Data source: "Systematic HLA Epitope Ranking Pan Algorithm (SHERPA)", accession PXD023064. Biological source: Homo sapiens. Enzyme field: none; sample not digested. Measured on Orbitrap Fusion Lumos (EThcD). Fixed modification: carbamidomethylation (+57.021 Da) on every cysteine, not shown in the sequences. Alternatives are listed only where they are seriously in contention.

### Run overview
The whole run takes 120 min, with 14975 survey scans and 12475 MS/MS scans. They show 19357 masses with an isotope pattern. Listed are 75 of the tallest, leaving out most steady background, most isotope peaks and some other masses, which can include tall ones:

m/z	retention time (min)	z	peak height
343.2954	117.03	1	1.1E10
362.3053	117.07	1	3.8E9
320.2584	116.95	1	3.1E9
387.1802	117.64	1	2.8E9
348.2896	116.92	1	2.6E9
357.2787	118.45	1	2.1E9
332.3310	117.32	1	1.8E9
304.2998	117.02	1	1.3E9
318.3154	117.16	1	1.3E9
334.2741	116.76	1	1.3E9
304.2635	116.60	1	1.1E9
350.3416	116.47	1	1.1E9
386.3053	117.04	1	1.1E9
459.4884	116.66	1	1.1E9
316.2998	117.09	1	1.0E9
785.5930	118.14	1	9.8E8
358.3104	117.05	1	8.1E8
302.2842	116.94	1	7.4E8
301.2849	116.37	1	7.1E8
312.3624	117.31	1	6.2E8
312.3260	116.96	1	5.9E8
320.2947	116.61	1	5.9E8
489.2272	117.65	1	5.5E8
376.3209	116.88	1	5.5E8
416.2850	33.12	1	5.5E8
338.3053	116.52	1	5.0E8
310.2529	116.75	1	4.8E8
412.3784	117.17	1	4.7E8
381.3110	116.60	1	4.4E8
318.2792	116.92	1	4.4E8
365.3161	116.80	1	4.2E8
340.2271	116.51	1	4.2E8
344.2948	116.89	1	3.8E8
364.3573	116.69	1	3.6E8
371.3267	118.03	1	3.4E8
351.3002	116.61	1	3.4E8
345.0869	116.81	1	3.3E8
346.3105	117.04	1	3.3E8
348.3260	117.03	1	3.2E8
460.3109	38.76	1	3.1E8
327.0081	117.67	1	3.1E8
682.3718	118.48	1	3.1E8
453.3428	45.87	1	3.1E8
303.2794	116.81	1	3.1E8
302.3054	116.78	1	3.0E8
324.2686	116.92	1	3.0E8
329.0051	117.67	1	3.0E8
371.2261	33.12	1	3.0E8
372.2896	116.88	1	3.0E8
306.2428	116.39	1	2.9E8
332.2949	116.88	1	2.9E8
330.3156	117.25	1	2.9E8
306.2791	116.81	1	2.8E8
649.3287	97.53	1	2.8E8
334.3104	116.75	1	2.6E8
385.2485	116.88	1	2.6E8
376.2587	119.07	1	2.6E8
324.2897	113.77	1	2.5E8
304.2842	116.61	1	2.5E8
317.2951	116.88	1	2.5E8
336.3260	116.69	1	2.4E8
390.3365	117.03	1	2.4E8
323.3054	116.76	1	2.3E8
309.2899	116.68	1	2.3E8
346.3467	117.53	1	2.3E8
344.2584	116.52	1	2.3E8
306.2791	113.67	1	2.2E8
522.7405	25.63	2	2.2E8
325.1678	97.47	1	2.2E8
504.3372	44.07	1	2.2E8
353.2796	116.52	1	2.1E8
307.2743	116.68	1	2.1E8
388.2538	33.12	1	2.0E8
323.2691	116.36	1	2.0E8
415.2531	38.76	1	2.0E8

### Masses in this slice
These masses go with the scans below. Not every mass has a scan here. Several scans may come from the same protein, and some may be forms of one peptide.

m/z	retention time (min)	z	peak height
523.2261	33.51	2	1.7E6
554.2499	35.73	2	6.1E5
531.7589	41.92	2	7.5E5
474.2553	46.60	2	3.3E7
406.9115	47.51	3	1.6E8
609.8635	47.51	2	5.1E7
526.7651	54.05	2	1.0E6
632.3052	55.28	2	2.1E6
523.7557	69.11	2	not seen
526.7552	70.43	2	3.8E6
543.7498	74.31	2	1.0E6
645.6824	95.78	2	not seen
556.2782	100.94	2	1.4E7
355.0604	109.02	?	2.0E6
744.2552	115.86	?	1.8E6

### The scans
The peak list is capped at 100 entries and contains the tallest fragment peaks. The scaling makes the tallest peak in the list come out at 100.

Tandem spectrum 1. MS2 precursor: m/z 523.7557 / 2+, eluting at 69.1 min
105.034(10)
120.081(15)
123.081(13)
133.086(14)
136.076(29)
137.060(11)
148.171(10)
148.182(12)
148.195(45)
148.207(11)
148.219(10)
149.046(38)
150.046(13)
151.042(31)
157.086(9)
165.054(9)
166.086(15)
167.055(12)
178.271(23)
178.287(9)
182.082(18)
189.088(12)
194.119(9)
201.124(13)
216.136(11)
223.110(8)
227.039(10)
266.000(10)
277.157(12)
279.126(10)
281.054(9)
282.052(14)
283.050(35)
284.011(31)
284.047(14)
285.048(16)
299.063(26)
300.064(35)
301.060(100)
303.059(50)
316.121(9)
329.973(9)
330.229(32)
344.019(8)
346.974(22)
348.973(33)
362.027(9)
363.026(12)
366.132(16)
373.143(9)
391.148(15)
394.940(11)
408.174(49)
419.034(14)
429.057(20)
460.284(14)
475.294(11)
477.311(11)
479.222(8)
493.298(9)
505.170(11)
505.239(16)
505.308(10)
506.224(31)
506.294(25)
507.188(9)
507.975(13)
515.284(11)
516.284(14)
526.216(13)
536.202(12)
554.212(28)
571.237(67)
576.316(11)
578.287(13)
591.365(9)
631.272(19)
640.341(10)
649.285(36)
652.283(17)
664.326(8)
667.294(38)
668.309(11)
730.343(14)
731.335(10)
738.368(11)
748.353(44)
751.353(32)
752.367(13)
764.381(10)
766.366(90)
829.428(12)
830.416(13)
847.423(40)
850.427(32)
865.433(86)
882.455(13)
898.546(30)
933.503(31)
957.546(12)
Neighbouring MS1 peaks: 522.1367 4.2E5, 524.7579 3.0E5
Peptide matches:
* STSDYLVVY [90%]
From: Ubiquitin thioesterase OTUB1 (OTUB1, Q96FW1)
Annotation:
immonium Y	136.076
y1	182.082
b2	189.088
int SDY	366.132
b4	391.148
c4	408.174
y4-H2O	475.294
y4	493.298
a5	526.216
b5-H2O	536.202
b5	554.212
c5	571.237
b6-H2O	649.285
b6	667.294
a7	738.368
b7-H2O	748.353
b7	766.366
b8-H2O	847.423
b8	865.433
c8	882.455

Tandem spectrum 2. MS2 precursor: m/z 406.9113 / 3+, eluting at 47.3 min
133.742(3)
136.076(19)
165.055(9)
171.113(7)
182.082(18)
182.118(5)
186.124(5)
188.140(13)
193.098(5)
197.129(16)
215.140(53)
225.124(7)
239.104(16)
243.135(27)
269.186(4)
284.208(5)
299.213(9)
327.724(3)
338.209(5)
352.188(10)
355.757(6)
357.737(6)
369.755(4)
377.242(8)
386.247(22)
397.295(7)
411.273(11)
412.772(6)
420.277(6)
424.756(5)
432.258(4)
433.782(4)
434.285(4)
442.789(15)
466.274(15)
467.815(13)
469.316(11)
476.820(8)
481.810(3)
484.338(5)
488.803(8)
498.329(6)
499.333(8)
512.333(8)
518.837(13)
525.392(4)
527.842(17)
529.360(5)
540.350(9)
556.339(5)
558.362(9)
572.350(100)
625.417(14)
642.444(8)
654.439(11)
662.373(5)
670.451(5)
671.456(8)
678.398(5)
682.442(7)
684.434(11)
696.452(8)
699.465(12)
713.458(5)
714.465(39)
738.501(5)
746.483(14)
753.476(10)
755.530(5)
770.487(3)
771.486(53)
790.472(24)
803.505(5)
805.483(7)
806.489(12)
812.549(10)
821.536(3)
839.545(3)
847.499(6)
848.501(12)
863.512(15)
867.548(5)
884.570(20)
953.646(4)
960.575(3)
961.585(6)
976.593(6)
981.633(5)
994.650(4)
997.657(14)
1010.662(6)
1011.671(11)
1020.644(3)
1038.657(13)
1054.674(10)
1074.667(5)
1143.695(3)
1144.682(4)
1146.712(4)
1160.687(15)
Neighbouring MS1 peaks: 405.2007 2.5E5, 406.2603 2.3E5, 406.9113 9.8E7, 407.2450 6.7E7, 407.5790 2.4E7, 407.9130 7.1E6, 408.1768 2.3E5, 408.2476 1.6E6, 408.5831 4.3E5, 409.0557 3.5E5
Peptide matches:
* EIIGKRGIIGY [99%]
From: ATP synthase F(0) complex subunit g, mitochondrial (ATP5MG, O75964)
Annotation:
immonium Y	136.076
int IG	171.113
y1	182.082
int GK	186.124
a2	215.140
b2-H2O	225.124
y2	239.104
b2	243.135
b3-H2O	338.209
y3	352.188
c6^2	357.737
c7^2	386.247
y8^2	432.258
c8^2	442.789
b9-H2O^2	481.810
y9^2	488.803
c9^2	499.333
c10^2	527.842
c5	558.362
z6	662.373
y6	678.398
c6-H	713.458
c6	714.465
c7	771.486
z7	790.472
y7	806.489
a8	839.545
z8	847.499
z8+H	848.501
y8	863.512
b8	867.548
c8	884.570
z9	960.575
z9+H	961.585
y9	976.593
c9	997.657
c10	1054.674
z10+H	1074.667

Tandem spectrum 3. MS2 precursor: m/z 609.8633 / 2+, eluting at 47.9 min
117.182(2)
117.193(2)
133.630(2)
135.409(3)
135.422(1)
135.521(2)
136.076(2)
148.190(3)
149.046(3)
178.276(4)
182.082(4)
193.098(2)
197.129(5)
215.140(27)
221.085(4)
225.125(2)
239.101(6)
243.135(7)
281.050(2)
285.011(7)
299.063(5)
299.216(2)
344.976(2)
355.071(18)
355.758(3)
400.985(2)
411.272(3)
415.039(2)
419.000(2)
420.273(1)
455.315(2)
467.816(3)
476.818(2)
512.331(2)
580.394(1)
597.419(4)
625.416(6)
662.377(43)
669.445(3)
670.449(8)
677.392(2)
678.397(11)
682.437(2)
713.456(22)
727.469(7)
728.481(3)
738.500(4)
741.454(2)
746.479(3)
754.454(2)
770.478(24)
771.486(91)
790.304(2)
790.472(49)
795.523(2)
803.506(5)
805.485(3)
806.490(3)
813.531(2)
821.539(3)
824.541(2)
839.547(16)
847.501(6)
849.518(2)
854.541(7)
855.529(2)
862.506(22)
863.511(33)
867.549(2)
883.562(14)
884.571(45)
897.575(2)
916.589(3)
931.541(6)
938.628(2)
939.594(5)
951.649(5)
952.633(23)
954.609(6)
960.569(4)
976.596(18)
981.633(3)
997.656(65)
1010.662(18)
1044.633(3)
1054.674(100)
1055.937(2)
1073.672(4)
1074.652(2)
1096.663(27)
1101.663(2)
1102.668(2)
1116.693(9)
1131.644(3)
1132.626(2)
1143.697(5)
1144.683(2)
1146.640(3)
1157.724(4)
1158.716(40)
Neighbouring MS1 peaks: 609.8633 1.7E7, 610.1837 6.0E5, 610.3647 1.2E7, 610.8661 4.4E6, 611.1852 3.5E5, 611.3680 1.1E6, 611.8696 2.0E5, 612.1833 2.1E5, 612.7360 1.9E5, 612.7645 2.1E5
The same neutral mass as scan 2, at another charge. Shared peaks include that scan's y6, y7, y8, y9, z6, z7, z8 and z9.
Peptide matches:
* EIIGKRGIIGY [99%]
From: ATP synthase F(0) complex subunit g, mitochondrial (ATP5MG, O75964)
Annotation:
immonium Y	136.076
y1	182.082
a2	215.140
b2-H2O	225.125
y2	239.101
b2	243.135
z6	662.377
y6	678.397
c6-H	713.456
b7	754.454
c7-H	770.478
c7	771.486
z7	790.472
y7	806.490
a8	839.547
z8	847.501
y8	863.511
b8	867.549
c8-H	883.562
c8	884.571
z9	960.569
y9	976.596
c9	997.656
c10	1054.674
z10	1073.672

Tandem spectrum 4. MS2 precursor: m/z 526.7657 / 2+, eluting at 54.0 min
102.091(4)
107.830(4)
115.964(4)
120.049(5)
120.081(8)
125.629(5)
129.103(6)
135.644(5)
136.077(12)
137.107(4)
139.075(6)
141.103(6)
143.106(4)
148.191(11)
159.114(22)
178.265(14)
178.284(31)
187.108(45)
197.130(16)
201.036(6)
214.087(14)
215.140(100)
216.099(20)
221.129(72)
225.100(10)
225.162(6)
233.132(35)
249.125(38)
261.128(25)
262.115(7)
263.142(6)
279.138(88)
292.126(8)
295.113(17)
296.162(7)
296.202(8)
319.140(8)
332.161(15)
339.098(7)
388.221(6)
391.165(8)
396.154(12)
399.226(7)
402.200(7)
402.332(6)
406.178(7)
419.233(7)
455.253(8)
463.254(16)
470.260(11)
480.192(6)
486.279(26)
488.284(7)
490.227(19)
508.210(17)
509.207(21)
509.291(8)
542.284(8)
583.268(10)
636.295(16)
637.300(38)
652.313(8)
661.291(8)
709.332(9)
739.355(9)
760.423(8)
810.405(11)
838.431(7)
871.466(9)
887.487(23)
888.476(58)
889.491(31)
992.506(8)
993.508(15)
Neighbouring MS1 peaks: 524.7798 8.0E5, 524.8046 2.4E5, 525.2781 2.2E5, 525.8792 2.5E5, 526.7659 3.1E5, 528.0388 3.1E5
Peptide matches:
* EIAGVSVSQY [70%]
* another sequence or form [30%]
From: Exportin-1 (XPO1, O14980), if the peptide is right
Annotation:
immonium Y	136.077
a2	215.140
b3-H2O	296.162
c4	388.221
int SVSQ	402.200
b5	470.260
c5-H	486.279
y5	583.268
y7	739.355
c8	760.423
y8	810.405
b9	871.466
c9	888.476

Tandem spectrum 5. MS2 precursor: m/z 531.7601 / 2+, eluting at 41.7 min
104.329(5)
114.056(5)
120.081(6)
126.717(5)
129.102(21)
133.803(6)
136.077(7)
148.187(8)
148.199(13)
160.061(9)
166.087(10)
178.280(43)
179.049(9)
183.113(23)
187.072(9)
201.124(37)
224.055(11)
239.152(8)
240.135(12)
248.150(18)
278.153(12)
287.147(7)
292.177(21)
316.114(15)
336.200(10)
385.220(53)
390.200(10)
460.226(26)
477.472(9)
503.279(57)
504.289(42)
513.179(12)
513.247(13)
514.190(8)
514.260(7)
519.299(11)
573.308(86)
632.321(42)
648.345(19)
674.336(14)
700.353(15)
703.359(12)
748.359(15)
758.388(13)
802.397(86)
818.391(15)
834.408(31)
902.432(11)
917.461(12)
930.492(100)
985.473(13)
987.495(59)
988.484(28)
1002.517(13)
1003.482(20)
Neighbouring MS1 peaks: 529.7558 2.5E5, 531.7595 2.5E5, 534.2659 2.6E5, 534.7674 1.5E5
Peptide matches:
* EVADELQKM [99%]
From: ADP-ribosylation factor 4 (ARF4, P18085)
Annotation:
a2	201.124
y2	278.153
int ADE	316.114
z3	390.200
z4	503.279
z4+H	504.289
y4	519.299
z5	632.321
y5	648.345
c6	674.336
z6+H	748.359
c7	802.397
z7	818.391
y7	834.408
z8	917.461
c8	930.492

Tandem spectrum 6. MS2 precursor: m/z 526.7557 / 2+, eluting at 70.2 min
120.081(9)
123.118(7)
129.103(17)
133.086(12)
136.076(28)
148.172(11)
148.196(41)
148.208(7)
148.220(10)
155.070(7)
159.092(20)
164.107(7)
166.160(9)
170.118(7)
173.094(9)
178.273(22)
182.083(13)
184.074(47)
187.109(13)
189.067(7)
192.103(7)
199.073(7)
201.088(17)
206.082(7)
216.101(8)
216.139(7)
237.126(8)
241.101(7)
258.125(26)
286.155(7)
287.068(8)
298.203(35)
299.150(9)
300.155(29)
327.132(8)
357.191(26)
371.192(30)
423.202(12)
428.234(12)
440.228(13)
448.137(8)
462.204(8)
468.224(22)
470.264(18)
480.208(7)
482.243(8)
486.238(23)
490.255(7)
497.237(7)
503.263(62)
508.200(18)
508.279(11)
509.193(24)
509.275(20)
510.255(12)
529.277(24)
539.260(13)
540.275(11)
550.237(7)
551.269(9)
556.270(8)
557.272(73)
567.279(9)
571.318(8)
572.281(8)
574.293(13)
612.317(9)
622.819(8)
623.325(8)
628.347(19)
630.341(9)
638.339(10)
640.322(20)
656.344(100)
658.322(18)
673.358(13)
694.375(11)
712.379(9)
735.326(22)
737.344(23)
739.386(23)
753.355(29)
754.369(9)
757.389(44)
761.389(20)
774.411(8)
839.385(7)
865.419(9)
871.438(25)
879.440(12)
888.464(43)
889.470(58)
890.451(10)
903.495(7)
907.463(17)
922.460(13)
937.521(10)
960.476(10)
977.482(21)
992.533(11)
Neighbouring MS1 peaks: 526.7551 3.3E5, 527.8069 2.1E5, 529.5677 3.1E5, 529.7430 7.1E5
Peptide matches:
* EAVWAVTNY [99%]
From: Importin subunit alpha-1 (KPNA2, P52292)
Annotation:
immonium Y	136.076
immonium W	159.092
a2	173.094
y1	182.083
b2	201.088
b3	300.155
int AVW	357.191
int AVWA	428.234
b4-H2O	468.224
b4	486.238
c4	503.263
a5	529.277
b5-H2O	539.260
z5	551.269
b5	557.272
y5	567.279
c5	574.293
a6	628.347
b6-H2O	638.339
b6	656.344
c6	673.358
z6	737.344
b7-H2O	739.386
y6	753.355
b7	757.389
c7	774.411
b8	871.438
c8	888.464

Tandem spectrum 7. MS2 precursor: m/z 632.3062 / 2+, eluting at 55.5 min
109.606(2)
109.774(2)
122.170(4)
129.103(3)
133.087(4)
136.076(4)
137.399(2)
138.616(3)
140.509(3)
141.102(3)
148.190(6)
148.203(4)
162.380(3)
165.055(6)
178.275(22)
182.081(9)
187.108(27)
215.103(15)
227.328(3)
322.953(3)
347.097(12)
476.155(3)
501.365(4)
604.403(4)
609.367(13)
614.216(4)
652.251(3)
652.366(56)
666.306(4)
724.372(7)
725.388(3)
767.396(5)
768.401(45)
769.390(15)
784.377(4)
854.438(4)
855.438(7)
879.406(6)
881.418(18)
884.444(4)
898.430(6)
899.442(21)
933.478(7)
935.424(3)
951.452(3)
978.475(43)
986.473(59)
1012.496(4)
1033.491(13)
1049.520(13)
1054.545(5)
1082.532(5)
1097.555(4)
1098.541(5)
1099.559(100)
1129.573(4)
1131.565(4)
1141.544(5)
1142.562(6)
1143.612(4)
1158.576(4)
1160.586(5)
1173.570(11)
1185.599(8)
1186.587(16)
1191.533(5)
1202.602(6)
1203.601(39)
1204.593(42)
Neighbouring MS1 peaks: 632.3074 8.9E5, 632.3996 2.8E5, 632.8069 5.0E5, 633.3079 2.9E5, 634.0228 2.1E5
Peptide matches:
* DVAPPRDMSLY [99%]
From: Microtubule-associated protein 1B (MAP1B, P46821)
Annotation:
immonium Y	136.076
y1	182.081
a2	187.108
b2	215.103
c6-H	652.366
c7-H	767.396
c7	768.401
y7	881.418
c8-H	898.430
c8	899.442
y8	978.475
c9	986.473
z9	1033.491
b10	1082.532
c10	1099.559

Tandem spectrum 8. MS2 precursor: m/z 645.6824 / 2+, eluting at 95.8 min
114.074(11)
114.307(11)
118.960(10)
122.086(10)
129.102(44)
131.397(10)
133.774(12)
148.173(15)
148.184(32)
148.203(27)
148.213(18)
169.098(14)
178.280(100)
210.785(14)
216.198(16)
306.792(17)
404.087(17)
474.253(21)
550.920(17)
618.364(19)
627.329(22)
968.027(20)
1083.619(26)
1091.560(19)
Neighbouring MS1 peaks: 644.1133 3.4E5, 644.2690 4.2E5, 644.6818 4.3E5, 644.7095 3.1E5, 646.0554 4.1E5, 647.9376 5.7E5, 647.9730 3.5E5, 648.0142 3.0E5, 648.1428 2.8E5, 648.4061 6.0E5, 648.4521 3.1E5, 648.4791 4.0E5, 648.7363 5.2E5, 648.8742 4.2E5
Peptide matches: unknown

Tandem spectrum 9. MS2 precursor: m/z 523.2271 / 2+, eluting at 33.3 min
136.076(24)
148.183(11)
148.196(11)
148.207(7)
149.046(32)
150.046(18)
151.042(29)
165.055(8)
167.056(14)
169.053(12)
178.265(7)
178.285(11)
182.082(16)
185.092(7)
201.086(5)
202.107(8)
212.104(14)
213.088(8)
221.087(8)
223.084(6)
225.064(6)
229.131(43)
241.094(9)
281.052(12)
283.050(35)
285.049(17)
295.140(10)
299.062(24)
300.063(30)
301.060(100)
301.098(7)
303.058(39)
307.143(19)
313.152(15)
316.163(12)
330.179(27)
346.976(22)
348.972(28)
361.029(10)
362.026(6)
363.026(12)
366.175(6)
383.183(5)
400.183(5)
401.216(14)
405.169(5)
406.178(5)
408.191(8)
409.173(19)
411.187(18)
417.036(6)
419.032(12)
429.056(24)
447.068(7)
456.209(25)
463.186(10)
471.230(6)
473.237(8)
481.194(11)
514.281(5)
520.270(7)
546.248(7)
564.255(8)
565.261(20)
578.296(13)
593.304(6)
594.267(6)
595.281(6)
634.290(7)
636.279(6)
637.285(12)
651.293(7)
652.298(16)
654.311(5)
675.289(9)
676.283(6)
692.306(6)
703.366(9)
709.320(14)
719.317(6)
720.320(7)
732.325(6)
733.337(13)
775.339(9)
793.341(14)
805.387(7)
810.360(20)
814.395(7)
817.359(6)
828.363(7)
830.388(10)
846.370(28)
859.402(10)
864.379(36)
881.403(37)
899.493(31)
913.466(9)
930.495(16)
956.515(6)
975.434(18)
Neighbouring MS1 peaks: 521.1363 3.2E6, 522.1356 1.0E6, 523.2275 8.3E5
Peptide matches:
* ETYSPNTAY [99%]
From: Cip1-interacting zinc finger protein (CIZ1, Q9ULV3)
Annotation:
immonium Y	136.076
y1	182.082
b2-H2O	213.088
int PNT-H2O	295.140
int PNT	313.152
int SPNT	400.183
c3	411.187
b4-H2O	463.186
b4	481.194
y5	565.261
c5-H	594.267
c5	595.281
y6-H2O	634.290
z6	636.279
z6+H	637.285
y6	652.298
c6	709.320
b7-H2O	775.339
b7	793.341
c7	810.360
b8-H2O	846.370
b8	864.379
c8	881.403

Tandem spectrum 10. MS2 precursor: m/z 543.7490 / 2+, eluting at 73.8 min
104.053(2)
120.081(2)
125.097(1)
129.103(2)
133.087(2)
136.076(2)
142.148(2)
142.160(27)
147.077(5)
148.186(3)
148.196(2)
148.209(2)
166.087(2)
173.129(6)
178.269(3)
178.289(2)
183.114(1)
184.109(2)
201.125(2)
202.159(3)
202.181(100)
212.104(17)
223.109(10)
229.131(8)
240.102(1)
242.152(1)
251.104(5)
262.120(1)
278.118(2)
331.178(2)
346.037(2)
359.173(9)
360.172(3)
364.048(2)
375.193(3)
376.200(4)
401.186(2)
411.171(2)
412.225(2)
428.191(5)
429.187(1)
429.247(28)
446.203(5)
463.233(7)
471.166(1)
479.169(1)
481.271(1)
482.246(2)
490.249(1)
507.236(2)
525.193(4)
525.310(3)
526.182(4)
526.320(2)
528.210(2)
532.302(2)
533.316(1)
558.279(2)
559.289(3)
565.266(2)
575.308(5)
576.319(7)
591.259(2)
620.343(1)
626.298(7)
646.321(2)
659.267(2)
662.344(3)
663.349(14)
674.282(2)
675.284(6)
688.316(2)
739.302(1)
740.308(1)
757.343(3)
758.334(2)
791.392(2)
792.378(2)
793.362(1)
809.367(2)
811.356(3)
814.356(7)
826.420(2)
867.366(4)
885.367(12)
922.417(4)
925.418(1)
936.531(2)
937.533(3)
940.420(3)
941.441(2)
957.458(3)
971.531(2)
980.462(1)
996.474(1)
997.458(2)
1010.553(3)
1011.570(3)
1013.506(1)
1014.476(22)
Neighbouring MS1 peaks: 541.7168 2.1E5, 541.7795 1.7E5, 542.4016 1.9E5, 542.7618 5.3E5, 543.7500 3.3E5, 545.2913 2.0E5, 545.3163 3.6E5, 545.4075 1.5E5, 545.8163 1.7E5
Peptide matches:
* SIPNFSYMGA [99%]
From: Polyadenylate-binding protein-interacting protein 1 (PAIP1, Q9H074)
Annotation:
immonium M	104.053
immonium F	120.081
immonium Y	136.076
y2	147.077
a2	173.129
b2-H2O	183.114
b2	201.125
y3	278.118
int PNF	359.173
b4	412.225
c4	429.247
int PNFS	446.203
y5	528.210
b5	559.289
c5-H	575.308
c5	576.319
b6	646.321
z6	659.267
c6-H	662.344
c6	663.349
y6	675.284
int PNFSYM	740.308
c7	826.420
b8-H2O	922.417
b8	940.420
c8	957.458
b9	997.458
c9	1014.476

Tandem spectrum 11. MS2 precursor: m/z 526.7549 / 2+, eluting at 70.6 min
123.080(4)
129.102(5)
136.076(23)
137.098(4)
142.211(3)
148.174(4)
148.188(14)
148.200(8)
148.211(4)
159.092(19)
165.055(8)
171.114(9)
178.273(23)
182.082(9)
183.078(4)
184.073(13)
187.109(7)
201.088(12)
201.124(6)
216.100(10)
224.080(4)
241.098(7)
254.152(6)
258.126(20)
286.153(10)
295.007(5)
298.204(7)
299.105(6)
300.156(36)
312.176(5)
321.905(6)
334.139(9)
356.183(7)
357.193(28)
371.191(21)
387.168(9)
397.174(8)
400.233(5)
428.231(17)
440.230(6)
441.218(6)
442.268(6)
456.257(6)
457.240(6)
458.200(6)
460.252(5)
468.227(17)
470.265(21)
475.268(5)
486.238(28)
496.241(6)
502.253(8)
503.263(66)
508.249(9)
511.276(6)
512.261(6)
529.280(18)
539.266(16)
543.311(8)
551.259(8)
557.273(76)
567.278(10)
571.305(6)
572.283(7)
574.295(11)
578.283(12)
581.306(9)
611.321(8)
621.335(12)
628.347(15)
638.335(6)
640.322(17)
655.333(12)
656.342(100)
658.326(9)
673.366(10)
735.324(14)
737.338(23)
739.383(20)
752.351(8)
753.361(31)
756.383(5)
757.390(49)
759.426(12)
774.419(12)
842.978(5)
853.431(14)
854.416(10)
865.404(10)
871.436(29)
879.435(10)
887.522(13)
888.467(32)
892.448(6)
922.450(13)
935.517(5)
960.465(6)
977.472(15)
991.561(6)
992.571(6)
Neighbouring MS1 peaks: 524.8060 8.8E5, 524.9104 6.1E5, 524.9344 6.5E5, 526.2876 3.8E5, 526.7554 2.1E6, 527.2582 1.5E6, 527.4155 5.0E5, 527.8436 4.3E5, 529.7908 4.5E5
Same precursor as scan 6 and at about the same time. Shared peaks include that scan's c6, c7, c8, y1, y5, y6, z5 and z6.
Peptide matches:
* EAVWAVTNY [99%]
From: Importin subunit alpha-1 (KPNA2, P52292)
Annotation:
immonium Y	136.076
immonium W	159.092
int AV	171.114
y1	182.082
b2-H2O	183.078
b2	201.088
int VT	201.124
int TN	216.100
int WA	258.126
b3	300.156
int AVW	357.193
y3	397.174
int AVWA	428.231
b4-H2O	468.227
b4	486.238
y4	496.241
c4-H	502.253
c4	503.263
a5	529.280
b5-H2O	539.266
z5	551.259
b5	557.273
y5	567.278
c5	574.295
a6	628.347
b6-H2O	638.335
b6	656.342
c6	673.366
z6	737.338
b7-H2O	739.383
y6	753.361
b7	757.390
c7	774.419
b8-H2O	853.431
b8-NH3	854.416
b8	871.436
c8	888.467

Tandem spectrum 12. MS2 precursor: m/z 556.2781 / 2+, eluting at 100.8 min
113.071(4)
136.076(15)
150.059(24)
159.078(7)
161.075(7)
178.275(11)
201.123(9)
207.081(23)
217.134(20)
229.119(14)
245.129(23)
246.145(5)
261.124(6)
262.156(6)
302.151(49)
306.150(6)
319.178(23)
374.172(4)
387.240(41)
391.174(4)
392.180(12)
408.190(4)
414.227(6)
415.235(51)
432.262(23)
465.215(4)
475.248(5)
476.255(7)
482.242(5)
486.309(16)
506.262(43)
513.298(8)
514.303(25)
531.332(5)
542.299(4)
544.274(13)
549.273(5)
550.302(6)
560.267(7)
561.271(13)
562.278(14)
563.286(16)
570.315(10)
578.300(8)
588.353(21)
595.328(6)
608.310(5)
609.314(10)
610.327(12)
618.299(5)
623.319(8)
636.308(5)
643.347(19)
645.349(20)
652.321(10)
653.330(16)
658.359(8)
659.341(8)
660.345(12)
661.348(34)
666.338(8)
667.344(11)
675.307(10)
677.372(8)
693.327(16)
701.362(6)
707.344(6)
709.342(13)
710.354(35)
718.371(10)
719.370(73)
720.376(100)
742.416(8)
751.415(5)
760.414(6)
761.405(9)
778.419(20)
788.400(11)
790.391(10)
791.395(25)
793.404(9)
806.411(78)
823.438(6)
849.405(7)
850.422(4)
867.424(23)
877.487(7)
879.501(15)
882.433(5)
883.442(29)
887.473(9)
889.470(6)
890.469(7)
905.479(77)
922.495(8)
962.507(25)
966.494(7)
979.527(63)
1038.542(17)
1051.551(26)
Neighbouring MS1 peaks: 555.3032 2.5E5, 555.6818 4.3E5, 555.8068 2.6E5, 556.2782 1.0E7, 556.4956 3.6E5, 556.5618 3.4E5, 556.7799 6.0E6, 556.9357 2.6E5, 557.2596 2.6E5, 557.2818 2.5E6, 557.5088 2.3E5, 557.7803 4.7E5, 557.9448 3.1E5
Peptide matches:
* EVYPFGIVGM [99%]
From: Cold shock domain-containing protein E1 (CSDE1, O75534)
Annotation:
immonium Y	136.076
y1	150.059
a2	201.123
y2	207.081
int PF-CO	217.134
b2	229.119
int PF	245.129
c2	246.145
int YP	261.124
int PFG	302.151
y3	306.150
b3-H2O	374.172
b3	392.180
int YPF	408.190
int PFGI	415.235
int YPFG	465.215
y5	476.255
c4	506.262
int PFGIV	514.303
z6+H	608.310
b5-H2O	618.299
y6	623.319
b5	636.308
c5-H	652.321
c5	653.330
b6	693.327
c6-H	709.342
c6	710.354
y7	720.376
a7	778.419
b7-H2O	788.400
b7	806.411
c7	823.438
z8	867.424
a8	877.487
y8	883.442
b8-H2O	887.473
b8	905.479
b9	962.507
z9	966.494
c9	979.527

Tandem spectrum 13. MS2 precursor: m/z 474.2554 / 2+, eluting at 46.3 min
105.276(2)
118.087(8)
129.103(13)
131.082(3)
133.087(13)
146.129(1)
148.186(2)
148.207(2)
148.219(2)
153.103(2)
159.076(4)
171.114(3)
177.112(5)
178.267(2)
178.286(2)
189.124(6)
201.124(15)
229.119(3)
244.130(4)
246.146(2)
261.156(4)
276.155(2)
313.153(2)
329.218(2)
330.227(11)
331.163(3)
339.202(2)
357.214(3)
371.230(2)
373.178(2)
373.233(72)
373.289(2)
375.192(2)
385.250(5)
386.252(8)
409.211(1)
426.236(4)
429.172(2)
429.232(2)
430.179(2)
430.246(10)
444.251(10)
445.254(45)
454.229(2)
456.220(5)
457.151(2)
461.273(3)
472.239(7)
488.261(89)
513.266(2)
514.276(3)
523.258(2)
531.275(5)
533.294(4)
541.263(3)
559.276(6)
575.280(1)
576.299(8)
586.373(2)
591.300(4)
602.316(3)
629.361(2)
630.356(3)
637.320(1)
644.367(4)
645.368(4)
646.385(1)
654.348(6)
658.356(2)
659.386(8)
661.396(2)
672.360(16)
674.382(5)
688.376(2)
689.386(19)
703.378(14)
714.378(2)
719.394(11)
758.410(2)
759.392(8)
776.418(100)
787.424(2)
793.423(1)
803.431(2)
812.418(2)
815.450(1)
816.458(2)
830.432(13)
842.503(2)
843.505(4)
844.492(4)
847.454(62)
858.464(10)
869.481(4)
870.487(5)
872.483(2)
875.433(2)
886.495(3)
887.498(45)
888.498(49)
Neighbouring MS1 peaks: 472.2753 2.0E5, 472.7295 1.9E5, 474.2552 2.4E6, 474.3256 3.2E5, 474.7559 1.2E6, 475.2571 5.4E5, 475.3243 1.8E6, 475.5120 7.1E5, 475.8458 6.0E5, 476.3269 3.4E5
Peptide matches:
* DIKDSISAV [99%]
From: Microtubule-associated protein 1B (MAP1B, P46821)
Annotation:
y1	118.087
y2-H2O	171.114
y2	189.124
a2	201.124
b2	229.119
c2	246.146
y3	276.155
int KDS-H2O	313.153
a3	329.218
int KDS	331.163
b3-H2O	339.202
b3	357.214
y4-H2O	371.230
c3-H	373.233
b4-H2O	454.229
b4	472.239
c4-H	488.261
a5	531.275
b5-H2O	541.263
b5	559.276
z6	575.280
c5	576.299
y6	591.300
a6	644.367
b6-H2O	654.348
b6	672.360
c6-H	688.376
c6	689.386
z7	703.378
y7	719.394
b7	759.392
c7	776.418
b8-H2O	812.418
y8-NH3	815.450
z8	816.458
b8	830.432
c8	847.454

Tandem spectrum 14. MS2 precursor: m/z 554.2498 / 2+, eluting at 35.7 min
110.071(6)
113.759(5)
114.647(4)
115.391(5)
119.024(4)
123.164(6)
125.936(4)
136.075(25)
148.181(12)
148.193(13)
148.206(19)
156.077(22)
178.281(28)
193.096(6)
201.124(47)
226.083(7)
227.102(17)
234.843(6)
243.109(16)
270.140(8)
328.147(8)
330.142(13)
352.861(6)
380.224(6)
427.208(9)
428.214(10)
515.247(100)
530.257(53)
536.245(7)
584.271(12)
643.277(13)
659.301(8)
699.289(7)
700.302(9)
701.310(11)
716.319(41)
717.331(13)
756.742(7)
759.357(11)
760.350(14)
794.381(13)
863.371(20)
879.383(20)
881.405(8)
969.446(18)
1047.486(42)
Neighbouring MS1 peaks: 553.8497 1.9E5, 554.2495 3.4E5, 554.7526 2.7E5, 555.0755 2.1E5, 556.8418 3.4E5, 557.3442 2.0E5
Peptide matches:
* DIYGESISSH [99%]
From: Coiled-coil domain-containing protein R3HCC1L (R3HCC1L, Q7Z5L2)
Annotation:
immonium H	110.071
immonium Y	136.075
y1	156.077
a2	201.124
y2	243.109
y3	330.142
z4	427.208
z4+H	428.214
z5+H	515.247
y5	530.257
z6	643.277
y6	659.301
z7	700.302
z7+H	701.310
y7	716.319
b7-H2O	760.350
c7-H	794.381
z8	863.371
y8	879.383
c9	969.446

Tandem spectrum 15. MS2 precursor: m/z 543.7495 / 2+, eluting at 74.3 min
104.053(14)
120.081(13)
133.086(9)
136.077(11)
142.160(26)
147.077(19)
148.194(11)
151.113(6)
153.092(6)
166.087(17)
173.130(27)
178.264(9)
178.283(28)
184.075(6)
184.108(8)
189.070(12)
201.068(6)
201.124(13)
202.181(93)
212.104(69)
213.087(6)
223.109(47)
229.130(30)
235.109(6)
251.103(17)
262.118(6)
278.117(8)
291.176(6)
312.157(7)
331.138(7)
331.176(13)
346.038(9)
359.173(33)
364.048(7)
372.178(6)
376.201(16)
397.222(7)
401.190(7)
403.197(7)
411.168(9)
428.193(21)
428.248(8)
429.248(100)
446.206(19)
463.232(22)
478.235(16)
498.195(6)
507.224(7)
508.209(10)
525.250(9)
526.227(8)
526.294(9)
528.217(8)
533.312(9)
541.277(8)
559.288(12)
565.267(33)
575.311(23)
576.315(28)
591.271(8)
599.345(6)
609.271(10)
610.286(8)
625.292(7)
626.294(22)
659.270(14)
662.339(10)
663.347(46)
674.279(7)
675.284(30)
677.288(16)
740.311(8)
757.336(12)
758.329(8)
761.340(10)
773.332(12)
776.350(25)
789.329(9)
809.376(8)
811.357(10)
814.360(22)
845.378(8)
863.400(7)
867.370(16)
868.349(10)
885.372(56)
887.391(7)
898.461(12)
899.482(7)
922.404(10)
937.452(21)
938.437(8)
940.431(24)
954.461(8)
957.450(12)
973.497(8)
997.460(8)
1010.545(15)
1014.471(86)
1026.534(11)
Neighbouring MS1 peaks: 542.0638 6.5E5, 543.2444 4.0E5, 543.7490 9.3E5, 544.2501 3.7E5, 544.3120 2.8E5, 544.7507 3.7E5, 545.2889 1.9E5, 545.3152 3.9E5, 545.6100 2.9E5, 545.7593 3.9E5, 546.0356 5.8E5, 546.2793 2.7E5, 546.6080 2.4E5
Same precursor as scan 10 and at about the same time. Shared peaks include scan 10's c6, c8, c9, y2, y3, y5, y6 and z6.
Peptide matches:
* SIPNFSYMGA [99%]
From: Polyadenylate-binding protein-interacting protein 1 (PAIP1, Q9H074)
Annotation:
immonium M	104.053
immonium F	120.081
immonium Y	136.077
y2	147.077
a2	173.130
b2	201.124
y3	278.117
int PNF	359.173
c4	429.248
int PNFS	446.206
y5	528.217
b5-H2O	541.277
b5	559.288
c5-H	575.311
c5	576.315
int PNFSY	609.271
z6	659.270
c6-H	662.339
c6	663.347
y6	675.284
int PNFSYM	740.311
y7	789.329
b7	809.376
b8-H2O	922.404
b8	940.431
c8	957.450
b9	997.460
c9	1014.471

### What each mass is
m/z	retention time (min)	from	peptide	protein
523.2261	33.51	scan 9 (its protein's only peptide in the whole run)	ETYSPNTAY	CIZ1 (rests on one peptide)
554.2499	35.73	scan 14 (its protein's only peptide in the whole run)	DIYGESISSH	R3HCC1L (rests on one peptide)
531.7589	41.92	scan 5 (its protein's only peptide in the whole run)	EVADELQKM	ARF4 (rests on one peptide)
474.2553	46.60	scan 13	DIKDSISAV	MAP1B
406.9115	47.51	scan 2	EIIGKRGIIGY	ATP5MG
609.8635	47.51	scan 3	EIIGKRGIIGY	ATP5MG
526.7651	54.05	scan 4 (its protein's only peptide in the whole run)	EIAGVSVSQY (uncertain)	XPO1, if the peptide is right (rests on one peptide)
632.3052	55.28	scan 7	DVAPPRDMSLY	MAP1B
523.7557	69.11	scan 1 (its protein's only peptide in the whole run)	STSDYLVVY	OTUB1 (rests on one peptide)
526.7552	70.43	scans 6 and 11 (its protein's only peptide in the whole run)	EAVWAVTNY	KPNA2 (rests on one peptide)
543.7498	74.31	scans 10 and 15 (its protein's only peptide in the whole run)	SIPNFSYMGA	PAIP1 (rests on one peptide)
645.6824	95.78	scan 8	unassigned	-
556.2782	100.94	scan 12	EVYPFGIVGM	CSDE1
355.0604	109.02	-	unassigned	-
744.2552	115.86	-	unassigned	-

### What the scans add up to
- Scans 7 and 13: 2 peptides of Microtubule-associated protein 1B (MAP1B, P46821). These scans cover residues 1238-1246 and 1752-1762 of its 2468 residues.